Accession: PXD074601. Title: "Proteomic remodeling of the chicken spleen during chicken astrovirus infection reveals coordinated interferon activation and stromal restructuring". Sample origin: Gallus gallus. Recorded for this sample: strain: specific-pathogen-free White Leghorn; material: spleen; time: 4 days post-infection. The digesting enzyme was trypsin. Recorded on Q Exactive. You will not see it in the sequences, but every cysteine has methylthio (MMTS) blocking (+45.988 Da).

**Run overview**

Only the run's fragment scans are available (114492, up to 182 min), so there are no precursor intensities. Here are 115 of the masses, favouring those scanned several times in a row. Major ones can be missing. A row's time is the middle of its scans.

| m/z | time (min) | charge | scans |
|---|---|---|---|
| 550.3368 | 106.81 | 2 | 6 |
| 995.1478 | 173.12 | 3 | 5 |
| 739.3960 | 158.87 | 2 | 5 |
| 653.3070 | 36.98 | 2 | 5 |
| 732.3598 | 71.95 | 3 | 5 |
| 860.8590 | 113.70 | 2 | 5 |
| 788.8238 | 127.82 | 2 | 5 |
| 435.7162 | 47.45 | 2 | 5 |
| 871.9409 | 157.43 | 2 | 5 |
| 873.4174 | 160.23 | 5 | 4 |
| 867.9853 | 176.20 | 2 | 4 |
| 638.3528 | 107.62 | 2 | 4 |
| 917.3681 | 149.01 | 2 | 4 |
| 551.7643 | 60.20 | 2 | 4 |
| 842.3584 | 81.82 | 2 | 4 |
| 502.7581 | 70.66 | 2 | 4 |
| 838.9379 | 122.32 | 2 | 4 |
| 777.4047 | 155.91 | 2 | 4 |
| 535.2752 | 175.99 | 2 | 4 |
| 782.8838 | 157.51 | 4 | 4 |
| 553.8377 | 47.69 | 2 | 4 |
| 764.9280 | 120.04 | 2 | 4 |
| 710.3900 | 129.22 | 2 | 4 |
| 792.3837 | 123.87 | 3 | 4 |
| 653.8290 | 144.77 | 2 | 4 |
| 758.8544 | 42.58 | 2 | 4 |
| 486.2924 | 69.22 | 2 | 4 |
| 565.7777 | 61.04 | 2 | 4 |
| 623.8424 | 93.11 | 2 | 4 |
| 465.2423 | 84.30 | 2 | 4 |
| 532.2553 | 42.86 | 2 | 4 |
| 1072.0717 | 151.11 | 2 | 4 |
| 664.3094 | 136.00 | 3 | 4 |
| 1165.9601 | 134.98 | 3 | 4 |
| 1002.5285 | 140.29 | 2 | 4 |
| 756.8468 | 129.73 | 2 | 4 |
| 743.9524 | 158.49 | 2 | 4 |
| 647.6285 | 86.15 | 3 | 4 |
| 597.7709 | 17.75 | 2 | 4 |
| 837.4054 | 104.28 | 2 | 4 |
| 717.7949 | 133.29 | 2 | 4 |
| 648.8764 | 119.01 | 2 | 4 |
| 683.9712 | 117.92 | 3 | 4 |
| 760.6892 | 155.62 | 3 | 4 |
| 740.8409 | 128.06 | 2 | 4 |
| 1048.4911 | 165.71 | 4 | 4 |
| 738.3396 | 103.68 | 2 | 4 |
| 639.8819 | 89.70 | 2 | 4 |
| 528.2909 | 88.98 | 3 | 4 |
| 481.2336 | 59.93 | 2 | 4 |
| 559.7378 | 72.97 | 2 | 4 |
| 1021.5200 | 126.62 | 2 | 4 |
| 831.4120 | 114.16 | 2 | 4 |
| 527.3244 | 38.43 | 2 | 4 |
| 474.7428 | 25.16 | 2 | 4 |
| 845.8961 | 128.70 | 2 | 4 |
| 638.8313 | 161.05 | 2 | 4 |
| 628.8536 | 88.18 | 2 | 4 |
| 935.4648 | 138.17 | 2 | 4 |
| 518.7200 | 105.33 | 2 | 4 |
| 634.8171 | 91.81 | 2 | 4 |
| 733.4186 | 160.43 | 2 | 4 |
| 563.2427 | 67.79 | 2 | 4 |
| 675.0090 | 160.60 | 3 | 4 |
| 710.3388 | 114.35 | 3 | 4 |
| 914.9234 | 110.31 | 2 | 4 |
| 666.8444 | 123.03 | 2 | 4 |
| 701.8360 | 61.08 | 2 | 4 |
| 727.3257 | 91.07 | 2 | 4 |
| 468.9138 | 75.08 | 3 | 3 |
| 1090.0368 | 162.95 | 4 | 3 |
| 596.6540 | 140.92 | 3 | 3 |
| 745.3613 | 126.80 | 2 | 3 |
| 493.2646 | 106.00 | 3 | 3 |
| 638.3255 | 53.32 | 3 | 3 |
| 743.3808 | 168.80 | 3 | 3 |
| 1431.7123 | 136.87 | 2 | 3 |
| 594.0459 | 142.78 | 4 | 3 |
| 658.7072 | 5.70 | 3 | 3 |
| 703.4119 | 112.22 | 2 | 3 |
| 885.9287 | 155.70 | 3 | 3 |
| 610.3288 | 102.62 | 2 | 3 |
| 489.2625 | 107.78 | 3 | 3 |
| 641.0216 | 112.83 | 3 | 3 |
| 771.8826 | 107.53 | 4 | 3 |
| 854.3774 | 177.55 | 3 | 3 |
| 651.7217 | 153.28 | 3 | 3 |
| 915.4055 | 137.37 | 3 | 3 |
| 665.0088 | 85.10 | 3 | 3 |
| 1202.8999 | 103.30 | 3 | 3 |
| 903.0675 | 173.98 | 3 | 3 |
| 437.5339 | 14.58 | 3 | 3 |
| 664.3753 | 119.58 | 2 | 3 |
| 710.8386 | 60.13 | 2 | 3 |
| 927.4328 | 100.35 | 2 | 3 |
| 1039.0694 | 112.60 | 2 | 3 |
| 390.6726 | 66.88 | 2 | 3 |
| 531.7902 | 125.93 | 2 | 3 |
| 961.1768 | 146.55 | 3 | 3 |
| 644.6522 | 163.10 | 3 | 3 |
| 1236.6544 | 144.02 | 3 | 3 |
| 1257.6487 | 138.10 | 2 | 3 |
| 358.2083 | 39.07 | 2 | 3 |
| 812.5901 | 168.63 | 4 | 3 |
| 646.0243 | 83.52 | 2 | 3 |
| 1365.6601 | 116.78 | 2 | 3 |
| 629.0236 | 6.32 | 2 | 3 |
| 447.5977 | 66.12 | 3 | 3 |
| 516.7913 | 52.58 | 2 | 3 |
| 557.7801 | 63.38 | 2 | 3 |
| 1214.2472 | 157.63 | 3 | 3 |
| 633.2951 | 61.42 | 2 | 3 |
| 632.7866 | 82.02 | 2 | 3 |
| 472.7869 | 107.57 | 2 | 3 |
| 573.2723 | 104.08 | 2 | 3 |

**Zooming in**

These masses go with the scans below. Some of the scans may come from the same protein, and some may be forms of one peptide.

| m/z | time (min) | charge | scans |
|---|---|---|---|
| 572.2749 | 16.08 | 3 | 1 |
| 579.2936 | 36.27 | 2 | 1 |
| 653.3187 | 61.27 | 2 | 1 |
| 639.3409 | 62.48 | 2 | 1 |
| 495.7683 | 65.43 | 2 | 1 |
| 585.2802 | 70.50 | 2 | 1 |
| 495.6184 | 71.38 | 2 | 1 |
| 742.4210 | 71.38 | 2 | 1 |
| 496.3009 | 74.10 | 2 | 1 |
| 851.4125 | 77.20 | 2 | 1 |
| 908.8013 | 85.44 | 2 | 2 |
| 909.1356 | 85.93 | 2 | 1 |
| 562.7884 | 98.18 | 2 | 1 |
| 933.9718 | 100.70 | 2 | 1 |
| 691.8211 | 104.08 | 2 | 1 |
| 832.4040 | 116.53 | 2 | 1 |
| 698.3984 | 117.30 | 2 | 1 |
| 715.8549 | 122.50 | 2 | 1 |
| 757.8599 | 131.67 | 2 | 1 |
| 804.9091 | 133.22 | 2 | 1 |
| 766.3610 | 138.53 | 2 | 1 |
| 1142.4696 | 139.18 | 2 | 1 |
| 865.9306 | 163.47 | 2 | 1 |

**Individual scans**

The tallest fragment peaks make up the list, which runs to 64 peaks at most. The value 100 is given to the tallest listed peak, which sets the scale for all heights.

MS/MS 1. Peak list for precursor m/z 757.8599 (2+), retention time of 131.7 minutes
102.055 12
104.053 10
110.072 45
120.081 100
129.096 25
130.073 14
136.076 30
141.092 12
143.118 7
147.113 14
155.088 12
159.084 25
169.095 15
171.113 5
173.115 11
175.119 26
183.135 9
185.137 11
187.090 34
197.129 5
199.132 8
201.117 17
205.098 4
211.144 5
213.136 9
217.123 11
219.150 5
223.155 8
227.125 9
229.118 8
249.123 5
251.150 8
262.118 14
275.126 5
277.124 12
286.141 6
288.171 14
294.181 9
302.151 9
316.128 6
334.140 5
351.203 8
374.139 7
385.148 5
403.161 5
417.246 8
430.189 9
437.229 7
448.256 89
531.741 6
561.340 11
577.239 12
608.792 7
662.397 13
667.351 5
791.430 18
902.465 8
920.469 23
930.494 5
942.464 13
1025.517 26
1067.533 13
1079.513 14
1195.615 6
Peptide call: EGFNFEETLPGFK
Certainty: 99%
Peak labels:
a1: 102.055
immonium F: 120.081
y1: 147.113
y2: 294.181
PGF internal: 302.151
b3-H2O: 316.128
b3: 334.140
y3: 351.203
y4: 448.256
y5: 561.340
b5-H2O: 577.239
y7: 791.430
y8-H2O: 902.465
y8: 920.469
y9: 1067.533

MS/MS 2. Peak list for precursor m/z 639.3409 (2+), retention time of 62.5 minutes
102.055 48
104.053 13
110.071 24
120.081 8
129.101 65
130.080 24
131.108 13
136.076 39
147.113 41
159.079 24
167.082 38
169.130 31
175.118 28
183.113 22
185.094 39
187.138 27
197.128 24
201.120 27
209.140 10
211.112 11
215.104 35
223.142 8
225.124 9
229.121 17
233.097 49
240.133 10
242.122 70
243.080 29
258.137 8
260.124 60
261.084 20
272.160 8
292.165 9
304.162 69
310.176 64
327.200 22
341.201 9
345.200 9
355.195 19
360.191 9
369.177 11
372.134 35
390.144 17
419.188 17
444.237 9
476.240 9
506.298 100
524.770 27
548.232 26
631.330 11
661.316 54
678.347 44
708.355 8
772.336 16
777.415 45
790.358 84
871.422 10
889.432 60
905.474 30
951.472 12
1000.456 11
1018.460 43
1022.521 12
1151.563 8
Peptide call: TGTIQVGDPVYK
Certainty: 99%
Peak labels:
y1-H2O: 129.101
immonium Y: 136.076
y1: 147.113
b2: 159.079
b3: 260.124
GTI internal: 272.160
y2-H2O: 292.165
y2: 310.176
b4-H2O: 355.195
PVY internal: 360.191
VGDP internal: 369.177
y8-H2O++: 444.237
y4: 506.298
y6-NH3: 661.316
y6: 678.347
y7: 777.415
y8: 905.474
b10-NH3: 951.472
Probably mixed in: EMEVELEDER (2+), giving y1 175.118, y2 304.162, y3 419.188, y4 548.232, y6 790.358, y7 889.432

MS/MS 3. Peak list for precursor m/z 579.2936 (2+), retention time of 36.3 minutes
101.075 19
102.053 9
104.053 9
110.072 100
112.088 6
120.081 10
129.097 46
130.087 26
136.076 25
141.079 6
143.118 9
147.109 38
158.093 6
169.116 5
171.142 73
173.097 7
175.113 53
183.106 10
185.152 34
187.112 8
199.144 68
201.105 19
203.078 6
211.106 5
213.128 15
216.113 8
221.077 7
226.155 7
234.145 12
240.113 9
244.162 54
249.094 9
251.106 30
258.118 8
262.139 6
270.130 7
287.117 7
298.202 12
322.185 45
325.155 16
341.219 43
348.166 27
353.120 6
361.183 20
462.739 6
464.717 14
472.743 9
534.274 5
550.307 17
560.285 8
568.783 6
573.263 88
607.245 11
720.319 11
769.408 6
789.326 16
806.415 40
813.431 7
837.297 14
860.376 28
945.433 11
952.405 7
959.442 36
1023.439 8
Peptide call: VVVATDPDADR
Certainty: 99%
Peak labels:
immonium R-NH3: 112.088
y1-NH3: 158.093
b2: 199.144
y3: 361.183
y5: 573.263
y8: 860.376
y9: 959.442

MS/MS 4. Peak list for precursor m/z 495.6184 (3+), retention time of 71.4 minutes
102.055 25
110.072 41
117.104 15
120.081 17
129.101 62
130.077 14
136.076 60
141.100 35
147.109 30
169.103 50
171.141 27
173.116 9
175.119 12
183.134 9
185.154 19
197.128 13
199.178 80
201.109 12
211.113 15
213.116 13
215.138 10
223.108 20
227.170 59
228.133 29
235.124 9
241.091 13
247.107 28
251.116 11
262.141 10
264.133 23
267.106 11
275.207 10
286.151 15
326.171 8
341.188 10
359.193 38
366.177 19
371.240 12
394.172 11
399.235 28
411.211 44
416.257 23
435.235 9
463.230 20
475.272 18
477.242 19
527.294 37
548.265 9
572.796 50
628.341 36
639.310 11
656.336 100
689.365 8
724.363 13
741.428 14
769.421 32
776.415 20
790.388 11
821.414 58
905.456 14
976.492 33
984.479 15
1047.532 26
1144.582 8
Peptide call: LLIPAAEGEDSLKK isolated at M+1
Certainty: 90%
Peak labels:
immonium E: 102.055
y1-H2O: 129.101
a2: 199.178
y2: 275.207
y11++: 572.796
y7: 776.415
y8: 905.456
y9: 976.492
y10: 1047.532
y11: 1144.582

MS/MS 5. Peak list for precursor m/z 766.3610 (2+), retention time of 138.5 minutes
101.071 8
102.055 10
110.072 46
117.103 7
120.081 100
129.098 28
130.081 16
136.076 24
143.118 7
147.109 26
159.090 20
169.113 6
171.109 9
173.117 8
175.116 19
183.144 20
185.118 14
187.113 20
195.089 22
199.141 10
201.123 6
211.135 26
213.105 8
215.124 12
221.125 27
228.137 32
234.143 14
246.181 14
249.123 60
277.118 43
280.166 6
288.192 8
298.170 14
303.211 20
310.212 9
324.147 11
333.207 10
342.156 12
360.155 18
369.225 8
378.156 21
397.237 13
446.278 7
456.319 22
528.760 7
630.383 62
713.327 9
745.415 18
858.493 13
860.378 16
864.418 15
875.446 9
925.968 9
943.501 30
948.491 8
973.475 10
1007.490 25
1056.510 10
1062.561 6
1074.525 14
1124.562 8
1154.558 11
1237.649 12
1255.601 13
Peptide call: FETFCLDPSLVSK
Certainty: 99%
Peak labels:
immonium E: 102.055
immonium F: 120.081
y2: 234.143
a2: 249.123
b2: 277.118
b3-H2O: 360.155
y6: 630.383
y7: 745.415
y8: 858.493
y9: 1007.490
y10: 1154.558
y11: 1255.601

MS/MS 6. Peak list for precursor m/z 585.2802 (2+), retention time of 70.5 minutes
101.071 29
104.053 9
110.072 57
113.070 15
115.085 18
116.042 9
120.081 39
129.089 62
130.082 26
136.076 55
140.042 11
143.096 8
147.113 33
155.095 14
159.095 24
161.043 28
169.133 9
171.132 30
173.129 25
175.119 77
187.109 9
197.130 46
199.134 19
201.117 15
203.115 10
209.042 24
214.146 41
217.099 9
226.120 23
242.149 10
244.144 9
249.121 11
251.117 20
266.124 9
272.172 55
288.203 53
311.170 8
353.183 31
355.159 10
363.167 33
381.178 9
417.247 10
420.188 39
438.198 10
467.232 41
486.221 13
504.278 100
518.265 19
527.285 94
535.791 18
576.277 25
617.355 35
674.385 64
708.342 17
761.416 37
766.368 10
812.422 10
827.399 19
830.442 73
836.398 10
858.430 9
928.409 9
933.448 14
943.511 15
Peptide call: no peptide assigned

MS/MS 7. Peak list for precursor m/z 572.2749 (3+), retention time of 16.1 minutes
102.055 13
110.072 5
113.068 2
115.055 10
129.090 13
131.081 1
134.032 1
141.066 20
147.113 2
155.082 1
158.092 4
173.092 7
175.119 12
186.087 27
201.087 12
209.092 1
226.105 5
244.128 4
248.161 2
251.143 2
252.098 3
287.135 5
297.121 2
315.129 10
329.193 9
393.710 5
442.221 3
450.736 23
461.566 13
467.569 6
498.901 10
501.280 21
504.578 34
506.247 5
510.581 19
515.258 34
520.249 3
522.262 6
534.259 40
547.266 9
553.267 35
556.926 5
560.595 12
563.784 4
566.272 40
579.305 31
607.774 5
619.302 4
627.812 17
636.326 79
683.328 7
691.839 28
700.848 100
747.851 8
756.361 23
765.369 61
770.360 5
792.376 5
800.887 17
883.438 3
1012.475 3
Peptide call: GGAEENKENERPAGTR
Certainty: 99%
Peak labels:
immonium E: 102.055
a3: 158.092
AE-CO internal: 173.092
y1: 175.119
b3: 186.087
AE internal: 201.087
y5++: 251.143
a4: 287.135
b4-H2O: 297.121
b4: 315.129
y6++: 329.193
y8-NH3++: 442.221
y8++: 450.736
y5: 501.280
y9-H2O++: 506.247
y13+++: 510.581
y9++: 515.258
y14+++: 534.259
y15+++: 553.267
precursor-H2O+++: 566.272
y10++: 579.305
b11++: 607.774
y11-NH3++: 627.812
y11++: 636.326
y12-H2O++: 691.839
y12++: 700.848
y13-H2O++: 756.361
y13++: 765.369
y14-NH3++: 792.376
y14++: 800.887
y8-NH3: 883.438
y9-NH3: 1012.475

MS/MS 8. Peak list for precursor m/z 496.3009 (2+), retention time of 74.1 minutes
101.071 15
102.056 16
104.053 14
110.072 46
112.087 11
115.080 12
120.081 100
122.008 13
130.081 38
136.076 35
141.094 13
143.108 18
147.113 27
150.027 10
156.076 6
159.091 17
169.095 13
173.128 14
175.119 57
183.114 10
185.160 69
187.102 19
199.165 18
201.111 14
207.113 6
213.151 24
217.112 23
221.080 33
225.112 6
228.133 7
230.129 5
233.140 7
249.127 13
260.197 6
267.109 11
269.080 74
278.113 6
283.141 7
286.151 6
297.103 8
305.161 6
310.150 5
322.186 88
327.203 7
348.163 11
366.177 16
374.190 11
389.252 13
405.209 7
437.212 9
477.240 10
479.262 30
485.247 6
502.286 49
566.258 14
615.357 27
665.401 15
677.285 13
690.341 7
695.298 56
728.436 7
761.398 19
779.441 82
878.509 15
Peptide call: IVNYILTR
Certainty: 99%
Peak labels:
immonium R-NH3: 112.087
immonium Y: 136.076
y1: 175.119
b3: 327.203
y3: 389.252
y5: 665.401
y6: 779.441
y7: 878.509
Probably mixed in: HEVLPANLIQAQR (3+), giving b2 267.109, b3 366.177, b4 479.262, y5 615.357, b7 761.398

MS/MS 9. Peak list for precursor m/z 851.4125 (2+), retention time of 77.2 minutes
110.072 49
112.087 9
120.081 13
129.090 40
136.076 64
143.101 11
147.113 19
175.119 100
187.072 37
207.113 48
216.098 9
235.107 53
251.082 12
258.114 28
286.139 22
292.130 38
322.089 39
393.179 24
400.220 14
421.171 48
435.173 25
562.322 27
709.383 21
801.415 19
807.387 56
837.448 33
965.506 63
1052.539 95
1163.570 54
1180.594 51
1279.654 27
Peptide call: YAGEVQSGAGAFTNSLK isolated at M+2
Certainty: 90%
Peak labels:
immonium F: 120.081
immonium Y: 136.076
y1: 147.113
GE internal: 187.072
a2: 207.113
QS internal: 216.098
b2: 235.107
GEV internal: 286.139
b3: 292.130
a4: 393.179
b4: 421.171
y5: 562.322
y6: 709.383
y8: 837.448
y10: 965.506
y11: 1052.539
y12-NH3: 1163.570
y12: 1180.594
y13: 1279.654

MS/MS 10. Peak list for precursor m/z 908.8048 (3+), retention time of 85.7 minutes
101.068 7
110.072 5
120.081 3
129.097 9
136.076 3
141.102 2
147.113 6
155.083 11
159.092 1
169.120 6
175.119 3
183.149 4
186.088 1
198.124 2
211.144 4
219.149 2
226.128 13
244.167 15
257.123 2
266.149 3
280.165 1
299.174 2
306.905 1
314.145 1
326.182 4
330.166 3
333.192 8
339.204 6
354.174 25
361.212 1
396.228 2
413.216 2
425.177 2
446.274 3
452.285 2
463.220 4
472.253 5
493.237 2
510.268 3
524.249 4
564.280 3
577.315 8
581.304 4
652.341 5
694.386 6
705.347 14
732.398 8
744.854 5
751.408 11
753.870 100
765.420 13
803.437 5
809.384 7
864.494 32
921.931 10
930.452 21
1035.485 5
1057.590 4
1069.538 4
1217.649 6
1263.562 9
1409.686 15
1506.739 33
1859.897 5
Peptide call: IPIQGNAAVPGAQPPAGDEHAFLGGNPK isolated at M+1
Certainty: 90%
Peak labels:
immonium H: 110.072
immonium F: 120.081
y1: 147.113
a2: 183.149
QG internal: 186.088
b2: 211.144
y2: 244.167
NAA internal: 257.123
PPA internal: 266.149
GNAA internal: 314.145
PIQ internal: 339.204
PGAQ internal: 354.174
IQGN internal: 413.216
b4: 452.285
y5: 472.253
PIQGN internal: 510.268
PIQGNA internal: 581.304
b7: 694.386
y14++: 705.347
y7: 732.398
y15-H2O++: 744.854
y15++: 753.870
b8: 765.420
y8: 803.437
y16-NH3++: 809.384
b9: 864.494
y19-NH3++: 921.931
y19++: 930.452
y10: 1069.538
b13: 1217.649
y14: 1409.686
y15: 1506.739
y19: 1859.897

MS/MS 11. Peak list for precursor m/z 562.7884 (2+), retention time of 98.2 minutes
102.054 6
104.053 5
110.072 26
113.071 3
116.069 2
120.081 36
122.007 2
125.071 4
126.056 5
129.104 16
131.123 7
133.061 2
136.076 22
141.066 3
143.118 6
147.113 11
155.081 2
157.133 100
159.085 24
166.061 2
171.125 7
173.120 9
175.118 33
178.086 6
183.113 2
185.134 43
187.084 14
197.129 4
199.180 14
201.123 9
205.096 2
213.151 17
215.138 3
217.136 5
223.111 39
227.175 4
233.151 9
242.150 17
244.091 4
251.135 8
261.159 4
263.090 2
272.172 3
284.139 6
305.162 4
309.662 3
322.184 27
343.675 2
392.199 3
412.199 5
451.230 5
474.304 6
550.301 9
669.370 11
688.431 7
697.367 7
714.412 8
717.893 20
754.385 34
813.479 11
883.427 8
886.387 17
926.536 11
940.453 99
Peptide call: AIGEGFVEFR
Certainty: 99%
Peak labels:
immonium E: 102.054
immonium F: 120.081
a2: 157.133
y1: 175.118
GF internal: 205.096
b3: 242.150
GEG internal: 244.091
y2-NH3: 305.162
y2: 322.184
y3: 451.230
y4: 550.301
y5: 697.367
y6: 754.385
y7: 883.427
y8: 940.453

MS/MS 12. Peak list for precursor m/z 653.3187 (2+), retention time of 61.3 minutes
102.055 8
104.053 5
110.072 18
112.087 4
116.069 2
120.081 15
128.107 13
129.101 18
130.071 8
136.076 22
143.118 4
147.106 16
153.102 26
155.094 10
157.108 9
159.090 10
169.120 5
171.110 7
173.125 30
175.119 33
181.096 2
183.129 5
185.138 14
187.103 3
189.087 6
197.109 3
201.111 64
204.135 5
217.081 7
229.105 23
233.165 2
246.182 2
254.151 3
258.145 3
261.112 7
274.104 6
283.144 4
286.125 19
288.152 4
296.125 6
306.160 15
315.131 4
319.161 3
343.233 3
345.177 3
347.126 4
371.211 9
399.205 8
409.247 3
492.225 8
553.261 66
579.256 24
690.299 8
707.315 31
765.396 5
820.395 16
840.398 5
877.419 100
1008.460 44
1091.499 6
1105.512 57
Peptide call: VTPMGLQSGEMR
Certainty: 99%
Peak labels:
immonium E: 102.055
immonium M: 104.053
immonium R-NH3: 112.087
y1-H2O: 157.108
y1: 175.119
SGE internal: 274.104
PMG internal: 286.125
y2: 306.160
PMGL internal: 399.205
y4: 492.225
y10++: 553.261
y5: 579.256
y6: 707.315
y7: 820.395
y8: 877.419
y9: 1008.460
y10: 1105.512

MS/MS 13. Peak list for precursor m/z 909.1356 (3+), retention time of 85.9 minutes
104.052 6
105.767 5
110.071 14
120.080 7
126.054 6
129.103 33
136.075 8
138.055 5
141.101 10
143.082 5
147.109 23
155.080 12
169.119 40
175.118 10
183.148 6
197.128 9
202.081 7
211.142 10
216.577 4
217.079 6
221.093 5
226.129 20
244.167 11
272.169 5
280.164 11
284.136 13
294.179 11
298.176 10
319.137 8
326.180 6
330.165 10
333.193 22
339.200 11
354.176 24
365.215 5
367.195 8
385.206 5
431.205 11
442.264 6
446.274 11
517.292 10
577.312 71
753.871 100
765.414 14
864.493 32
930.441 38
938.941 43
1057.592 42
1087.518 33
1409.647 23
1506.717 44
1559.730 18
Peptide call: IPIQGNAAVPGAQPPAGDEHAFLGGNPK isolated at M+2
Certainty: 60%
Peak labels:
immonium H: 110.071
immonium F: 120.080
y1-H2O: 129.103
y1: 147.109
a2: 183.148
b2: 211.142
y2: 244.167
PIQ internal: 339.200
PGAQ internal: 354.176
y15++: 753.871
b8: 765.414
b9: 864.493
y19++: 930.441
y14: 1409.647
y15: 1506.717

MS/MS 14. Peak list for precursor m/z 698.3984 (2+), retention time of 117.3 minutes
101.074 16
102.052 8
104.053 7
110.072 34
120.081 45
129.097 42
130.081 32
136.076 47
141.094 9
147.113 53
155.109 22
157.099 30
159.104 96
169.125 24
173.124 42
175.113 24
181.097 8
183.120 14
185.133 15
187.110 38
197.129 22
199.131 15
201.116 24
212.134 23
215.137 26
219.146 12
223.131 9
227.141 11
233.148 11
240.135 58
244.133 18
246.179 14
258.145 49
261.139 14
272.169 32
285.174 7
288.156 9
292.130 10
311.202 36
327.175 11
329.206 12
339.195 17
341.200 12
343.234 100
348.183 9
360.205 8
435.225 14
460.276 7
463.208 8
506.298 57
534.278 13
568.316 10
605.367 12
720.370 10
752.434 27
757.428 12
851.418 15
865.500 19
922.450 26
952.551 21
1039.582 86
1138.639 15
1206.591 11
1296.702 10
Peptide call: VGTVSSLFVYPVK
Certainty: 99%
Peak labels:
immonium F: 120.081
immonium Y: 136.076
y1: 147.113
b2: 157.099
PV internal: 197.129
b3-H2O: 240.135
y2: 246.179
b3: 258.145
TVS internal: 288.156
y3: 343.234
SSLF internal: 435.225
y4: 506.298
y5: 605.367
y6: 752.434
y8: 952.551
y9: 1039.582

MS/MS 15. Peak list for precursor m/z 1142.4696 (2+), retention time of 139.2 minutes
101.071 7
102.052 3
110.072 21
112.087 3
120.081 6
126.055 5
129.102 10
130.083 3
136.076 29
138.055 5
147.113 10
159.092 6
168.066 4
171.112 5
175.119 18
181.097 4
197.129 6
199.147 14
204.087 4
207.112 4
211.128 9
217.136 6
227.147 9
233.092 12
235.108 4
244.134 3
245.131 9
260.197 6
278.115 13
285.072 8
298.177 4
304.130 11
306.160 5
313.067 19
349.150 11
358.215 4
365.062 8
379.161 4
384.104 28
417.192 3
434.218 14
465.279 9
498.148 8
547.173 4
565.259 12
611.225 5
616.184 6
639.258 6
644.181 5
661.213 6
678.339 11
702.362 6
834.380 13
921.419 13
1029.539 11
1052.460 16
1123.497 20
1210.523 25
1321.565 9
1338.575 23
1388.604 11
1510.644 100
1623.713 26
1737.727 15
Peptide call: YCAYNIGDQSAMNELMQMR
Certainty: 99%
Peak labels:
immonium Q: 101.071
immonium R-NH3: 112.087
immonium Y: 136.076
IG internal: 171.112
y1: 175.119
AY-CO internal: 207.112
LM-CO internal: 217.136
AY internal: 235.108
LM internal: 245.131
YN internal: 278.115
a2: 285.072
y2: 306.160
b2: 313.067
AYN internal: 349.150
b3: 384.104
y3-NH3: 417.192
y3: 434.218
CAYN internal: 498.148
b4: 547.173
y4: 565.259
b5-NH3: 644.181
b5: 661.213
y5: 678.339
y7: 921.419
y8: 1052.460
y9: 1123.497
y10: 1210.523
y11-NH3: 1321.565
y11: 1338.575
y13: 1510.644
y14: 1623.713

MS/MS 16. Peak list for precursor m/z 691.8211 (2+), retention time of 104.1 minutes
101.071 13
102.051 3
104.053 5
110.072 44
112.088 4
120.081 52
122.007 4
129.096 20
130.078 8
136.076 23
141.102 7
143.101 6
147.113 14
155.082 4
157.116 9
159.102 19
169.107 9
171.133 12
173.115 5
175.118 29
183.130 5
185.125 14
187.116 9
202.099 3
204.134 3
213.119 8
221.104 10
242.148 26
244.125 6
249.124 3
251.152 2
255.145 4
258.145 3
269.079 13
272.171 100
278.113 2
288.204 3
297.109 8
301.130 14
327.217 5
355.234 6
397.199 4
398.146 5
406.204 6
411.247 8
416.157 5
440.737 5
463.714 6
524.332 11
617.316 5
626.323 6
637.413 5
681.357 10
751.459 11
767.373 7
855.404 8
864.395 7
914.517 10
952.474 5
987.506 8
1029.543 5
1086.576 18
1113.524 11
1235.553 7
Peptide call: FCGDYNILHVR
Certainty: 99%
Peak labels:
immonium H: 110.072
immonium R-NH3: 112.088
immonium F: 120.081
immonium Y: 136.076
y1: 175.118
a2: 269.079
y3: 411.247
y4: 524.332
y5: 637.413
y6: 751.459
y7: 914.517
y8: 1029.543
y9: 1086.576
y10: 1235.553

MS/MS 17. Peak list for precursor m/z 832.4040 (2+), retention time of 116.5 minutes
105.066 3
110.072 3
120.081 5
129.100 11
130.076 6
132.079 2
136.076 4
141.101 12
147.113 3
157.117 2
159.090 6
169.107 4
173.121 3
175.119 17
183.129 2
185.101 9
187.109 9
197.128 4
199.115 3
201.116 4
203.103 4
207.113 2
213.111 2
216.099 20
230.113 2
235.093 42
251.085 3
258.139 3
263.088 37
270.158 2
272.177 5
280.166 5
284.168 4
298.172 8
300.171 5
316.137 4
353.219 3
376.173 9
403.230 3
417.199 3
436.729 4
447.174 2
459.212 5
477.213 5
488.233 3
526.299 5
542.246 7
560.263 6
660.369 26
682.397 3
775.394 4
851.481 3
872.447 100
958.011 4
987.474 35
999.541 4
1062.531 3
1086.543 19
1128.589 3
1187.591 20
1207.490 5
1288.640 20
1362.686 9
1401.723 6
Peptide call: CILTTVDPDTGVLDR
Certainty: 99%
Peak labels:
y1: 175.119
TT internal: 203.103
a2: 235.093
b2: 263.088
b3: 376.173
y3: 403.230
TTVD internal: 417.199
y8++: 436.729
b4-H2O: 459.212
b5-H2O: 560.263
y6: 660.369
y7: 775.394
y8: 872.447
y9: 987.474
y10: 1086.543
y11: 1187.591
y12: 1288.640
y13: 1401.723

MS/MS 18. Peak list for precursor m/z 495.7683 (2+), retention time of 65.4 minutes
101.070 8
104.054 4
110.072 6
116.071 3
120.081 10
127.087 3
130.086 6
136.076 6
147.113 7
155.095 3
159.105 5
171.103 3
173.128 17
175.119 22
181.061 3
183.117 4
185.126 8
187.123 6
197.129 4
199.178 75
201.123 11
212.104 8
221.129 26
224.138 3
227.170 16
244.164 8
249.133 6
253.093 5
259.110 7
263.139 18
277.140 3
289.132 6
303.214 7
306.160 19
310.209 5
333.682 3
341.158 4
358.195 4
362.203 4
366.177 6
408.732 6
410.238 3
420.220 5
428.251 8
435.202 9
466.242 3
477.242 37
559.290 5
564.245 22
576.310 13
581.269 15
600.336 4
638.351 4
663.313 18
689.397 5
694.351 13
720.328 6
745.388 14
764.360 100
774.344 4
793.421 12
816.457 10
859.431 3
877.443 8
Peptide call: LITVEEMR
Certainty: 99%
Peak labels:
immonium M: 104.054
TV-CO internal: 173.128
y1: 175.119
a2: 199.178
TV internal: 201.123
y2-NH3: 289.132
y2: 306.160
b3-H2O: 310.209
y3: 435.202
y4: 564.245
y5: 663.313
y6: 764.360
y7-H2O: 859.431
y7: 877.443

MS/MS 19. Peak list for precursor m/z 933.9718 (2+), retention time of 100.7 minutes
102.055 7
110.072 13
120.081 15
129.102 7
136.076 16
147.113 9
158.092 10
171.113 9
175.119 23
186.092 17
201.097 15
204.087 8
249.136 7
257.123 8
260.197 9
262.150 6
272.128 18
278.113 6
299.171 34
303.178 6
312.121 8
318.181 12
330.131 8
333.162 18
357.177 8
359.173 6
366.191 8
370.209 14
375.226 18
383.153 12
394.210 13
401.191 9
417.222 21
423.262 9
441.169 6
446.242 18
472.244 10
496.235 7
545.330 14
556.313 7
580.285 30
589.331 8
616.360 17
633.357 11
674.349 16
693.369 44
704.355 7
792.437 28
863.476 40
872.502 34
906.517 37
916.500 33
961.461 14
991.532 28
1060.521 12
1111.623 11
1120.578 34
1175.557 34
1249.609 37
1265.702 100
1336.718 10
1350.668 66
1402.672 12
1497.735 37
Peptide call: LANAFTEEQAVLYNQR
Certainty: 99%
Peak labels:
immonium E: 102.055
immonium F: 120.081
immonium Y: 136.076
y1-NH3: 158.092
AV internal: 171.113
y1: 175.119
ANA internal: 257.123
YN internal: 278.113
b3: 299.171
y2: 303.178
b4: 370.209
y3: 417.222
y4: 580.285
y5: 693.369
y6: 792.437
y7: 863.476
y8: 991.532
y9: 1120.578
y10: 1249.609
y11: 1350.668
y12: 1497.735

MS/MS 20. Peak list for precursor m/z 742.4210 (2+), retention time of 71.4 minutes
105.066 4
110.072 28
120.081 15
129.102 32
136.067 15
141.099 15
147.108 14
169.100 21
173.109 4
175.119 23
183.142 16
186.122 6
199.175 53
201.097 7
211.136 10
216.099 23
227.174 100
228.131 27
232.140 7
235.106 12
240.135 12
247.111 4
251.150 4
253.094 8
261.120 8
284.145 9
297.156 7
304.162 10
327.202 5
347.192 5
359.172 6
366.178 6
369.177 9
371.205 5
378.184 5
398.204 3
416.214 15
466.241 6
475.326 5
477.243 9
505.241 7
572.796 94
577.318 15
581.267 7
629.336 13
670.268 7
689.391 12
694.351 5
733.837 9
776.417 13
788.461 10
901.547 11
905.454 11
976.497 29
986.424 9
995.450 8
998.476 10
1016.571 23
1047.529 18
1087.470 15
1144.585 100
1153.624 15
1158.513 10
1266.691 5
Peptide call: LLIPAAEGEDSLKK
Certainty: 99%
Peak labels:
y1-H2O: 129.102
b2: 227.174
PAA internal: 240.135
PAAE internal: 369.177
y4: 475.326
y11++: 572.796
y12++: 629.336
y7: 776.417
y8: 905.454
y9: 976.497
y10: 1047.529
y11: 1144.585
Probably mixed in: SQIHDIVLVGGSTR (2+), giving y1 175.119, b2 216.099, b4 466.241, y5 477.243, b5 581.267, y7 689.391, b6 694.351, y8 788.461, y9 901.547, y10 1016.571

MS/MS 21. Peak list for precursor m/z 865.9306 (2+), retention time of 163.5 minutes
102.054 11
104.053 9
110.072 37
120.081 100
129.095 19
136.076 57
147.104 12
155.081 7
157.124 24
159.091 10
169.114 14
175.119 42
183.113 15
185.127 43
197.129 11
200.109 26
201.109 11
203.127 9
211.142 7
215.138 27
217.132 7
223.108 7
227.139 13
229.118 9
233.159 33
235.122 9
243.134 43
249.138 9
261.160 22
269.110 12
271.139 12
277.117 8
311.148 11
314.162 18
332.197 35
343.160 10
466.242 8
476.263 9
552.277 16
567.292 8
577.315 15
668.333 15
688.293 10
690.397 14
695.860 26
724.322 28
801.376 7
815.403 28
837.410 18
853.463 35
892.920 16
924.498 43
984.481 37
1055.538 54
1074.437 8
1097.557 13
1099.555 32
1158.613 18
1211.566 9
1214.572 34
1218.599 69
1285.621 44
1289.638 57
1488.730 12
Peptide call: LEAQAYMAYLTGMLR
Certainty: 99%
Peak labels:
immonium E: 102.054
immonium M: 104.053
immonium Y: 136.076
y1: 175.119
a2: 215.138
b2: 243.134
AQA internal: 271.139
y4: 476.263
y5: 577.315
y6: 690.397
y7: 853.463
y8: 924.498
y9: 1055.538
y10: 1218.599
y11: 1289.638
y13: 1488.730
Probably mixed in: AIFLADGNIFTTGFSR (2+), giving b2 185.127, b3 332.197, y4 466.242, y5 567.292, y6 668.333, y7 815.403, y10 1099.555, y11 1214.572, y12 1285.621

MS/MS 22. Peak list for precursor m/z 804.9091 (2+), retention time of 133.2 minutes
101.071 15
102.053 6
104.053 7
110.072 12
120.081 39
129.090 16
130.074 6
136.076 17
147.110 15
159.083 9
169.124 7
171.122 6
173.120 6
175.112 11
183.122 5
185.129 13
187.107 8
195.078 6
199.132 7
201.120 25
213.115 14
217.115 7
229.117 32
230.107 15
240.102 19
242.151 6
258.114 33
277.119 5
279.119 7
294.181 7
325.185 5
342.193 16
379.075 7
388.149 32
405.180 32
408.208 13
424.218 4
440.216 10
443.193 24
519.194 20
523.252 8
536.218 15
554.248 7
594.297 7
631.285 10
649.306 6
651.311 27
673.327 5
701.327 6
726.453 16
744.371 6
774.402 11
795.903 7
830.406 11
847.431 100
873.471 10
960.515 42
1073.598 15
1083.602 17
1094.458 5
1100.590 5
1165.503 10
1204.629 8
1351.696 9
Peptide call: unassigned

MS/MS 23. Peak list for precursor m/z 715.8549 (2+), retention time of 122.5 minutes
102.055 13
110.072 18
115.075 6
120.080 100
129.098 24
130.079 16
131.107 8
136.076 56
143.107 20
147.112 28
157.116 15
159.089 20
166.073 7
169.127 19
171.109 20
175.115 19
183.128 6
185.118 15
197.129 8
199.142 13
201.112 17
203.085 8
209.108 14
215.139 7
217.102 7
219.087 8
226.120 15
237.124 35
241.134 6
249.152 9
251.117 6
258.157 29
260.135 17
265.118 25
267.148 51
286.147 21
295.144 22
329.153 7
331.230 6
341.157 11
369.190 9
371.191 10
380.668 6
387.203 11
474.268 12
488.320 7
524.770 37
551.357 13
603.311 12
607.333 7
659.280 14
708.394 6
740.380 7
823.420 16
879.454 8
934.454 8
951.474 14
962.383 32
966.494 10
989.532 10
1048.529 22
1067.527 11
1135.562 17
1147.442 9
Peptide call: FFSPQDTFEALK isolated at M+1
Certainty: 99%
Peak labels:
immonium E: 102.055
immonium F: 120.080
y1: 147.112
a2: 267.148
b2: 295.144
y3: 331.230
y9++: 524.770
y6: 708.394
y7: 823.420
y8-NH3: 934.454
y8: 951.474
y9: 1048.529
y10: 1135.562

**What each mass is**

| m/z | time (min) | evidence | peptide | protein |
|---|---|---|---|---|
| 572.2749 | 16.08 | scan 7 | GGAEENKENERPAGTR | SRP68 |
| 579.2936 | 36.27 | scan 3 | VVVATDPDADR | PGM2L1 |
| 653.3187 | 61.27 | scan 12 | VTPMGLQSGEMR | MTARC1 |
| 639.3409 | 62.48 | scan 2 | TGTIQVGDPVYK | MTARC1 |
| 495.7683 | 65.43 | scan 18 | LITVEEMR | SWAN ribonucleoprotein (Q6XD56) |
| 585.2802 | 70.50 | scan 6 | unknown | - |
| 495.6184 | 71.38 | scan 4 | LLIPAAEGEDSLKK isolated at M+1 | QKI |
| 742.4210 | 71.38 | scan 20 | LLIPAAEGEDSLKK | QKI |
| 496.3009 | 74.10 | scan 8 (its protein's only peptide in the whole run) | IVNYILTR | ANO5 (rests on one peptide) |
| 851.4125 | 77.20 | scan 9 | YAGEVQSGAGAFTNSLK isolated at M+2 | SRP68 |
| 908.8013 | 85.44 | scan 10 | IPIQGNAAVPGAQPPAGDEHAFLGGNPK isolated at M+1 | SWAN ribonucleoprotein (Q6XD56) |
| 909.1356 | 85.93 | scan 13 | IPIQGNAAVPGAQPPAGDEHAFLGGNPK isolated at M+2 (uncertain) | SWAN ribonucleoprotein (Q6XD56), if the peptide is right |
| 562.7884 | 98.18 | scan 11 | AIGEGFVEFR | SWAN ribonucleoprotein (Q6XD56) |
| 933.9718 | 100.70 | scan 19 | LANAFTEEQAVLYNQR | SRP68 |
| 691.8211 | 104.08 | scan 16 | FCGDYNILHVR | PGM2L1 |
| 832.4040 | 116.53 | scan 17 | CILTTVDPDTGVLDR | MTARC1 |
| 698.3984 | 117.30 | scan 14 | VGTVSSLFVYPVK | MTARC1 |
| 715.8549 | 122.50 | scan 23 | FFSPQDTFEALK isolated at M+1 | SWAN ribonucleoprotein (Q6XD56) |
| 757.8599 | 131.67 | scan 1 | EGFNFEETLPGFK | PGM2L1 |
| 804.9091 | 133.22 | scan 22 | unknown | - |
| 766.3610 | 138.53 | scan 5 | FETFCLDPSLVSK | SRP68 |
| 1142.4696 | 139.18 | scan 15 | YCAYNIGDQSAMNELMQMR | SRP68 |
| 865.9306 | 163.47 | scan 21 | LEAQAYMAYLTGMLR | SRP68 |

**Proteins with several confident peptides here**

- Scans 1, 3 and 16: 3 peptides of Phosphoglucomutase 2 like 1 (PGM2L1, F1NAA5). These scans cover residues 327-337, 400-412 and 518-528 of its 621 residues.
- Scans 2, 12, 14 and 17: 4 peptides of Mitochondrial amidoxime reducing component 1 (MTARC1, F1NXH1). These scans cover residues 53-65, 77-88, 271-285 and 321-332 of its 335 residues.
- Scans 5, 7, 9, 15, 19 and 21: 6 peptides of Signal recognition particle subunit SRP68 (SRP68, Q5ZJ33). These scans cover residues 10-25, 159-173, 196-211, 221-239, 468-484 and 533-545 of its 602 residues.
- Scans 10, 11, 18 and 23: 4 peptides of SWAN ribonucleoprotein (Q6XD56). These scans cover residues 350-361, 471-480, 619-626 and 642-669 of its 887 residues. Scan 13 may belong here too.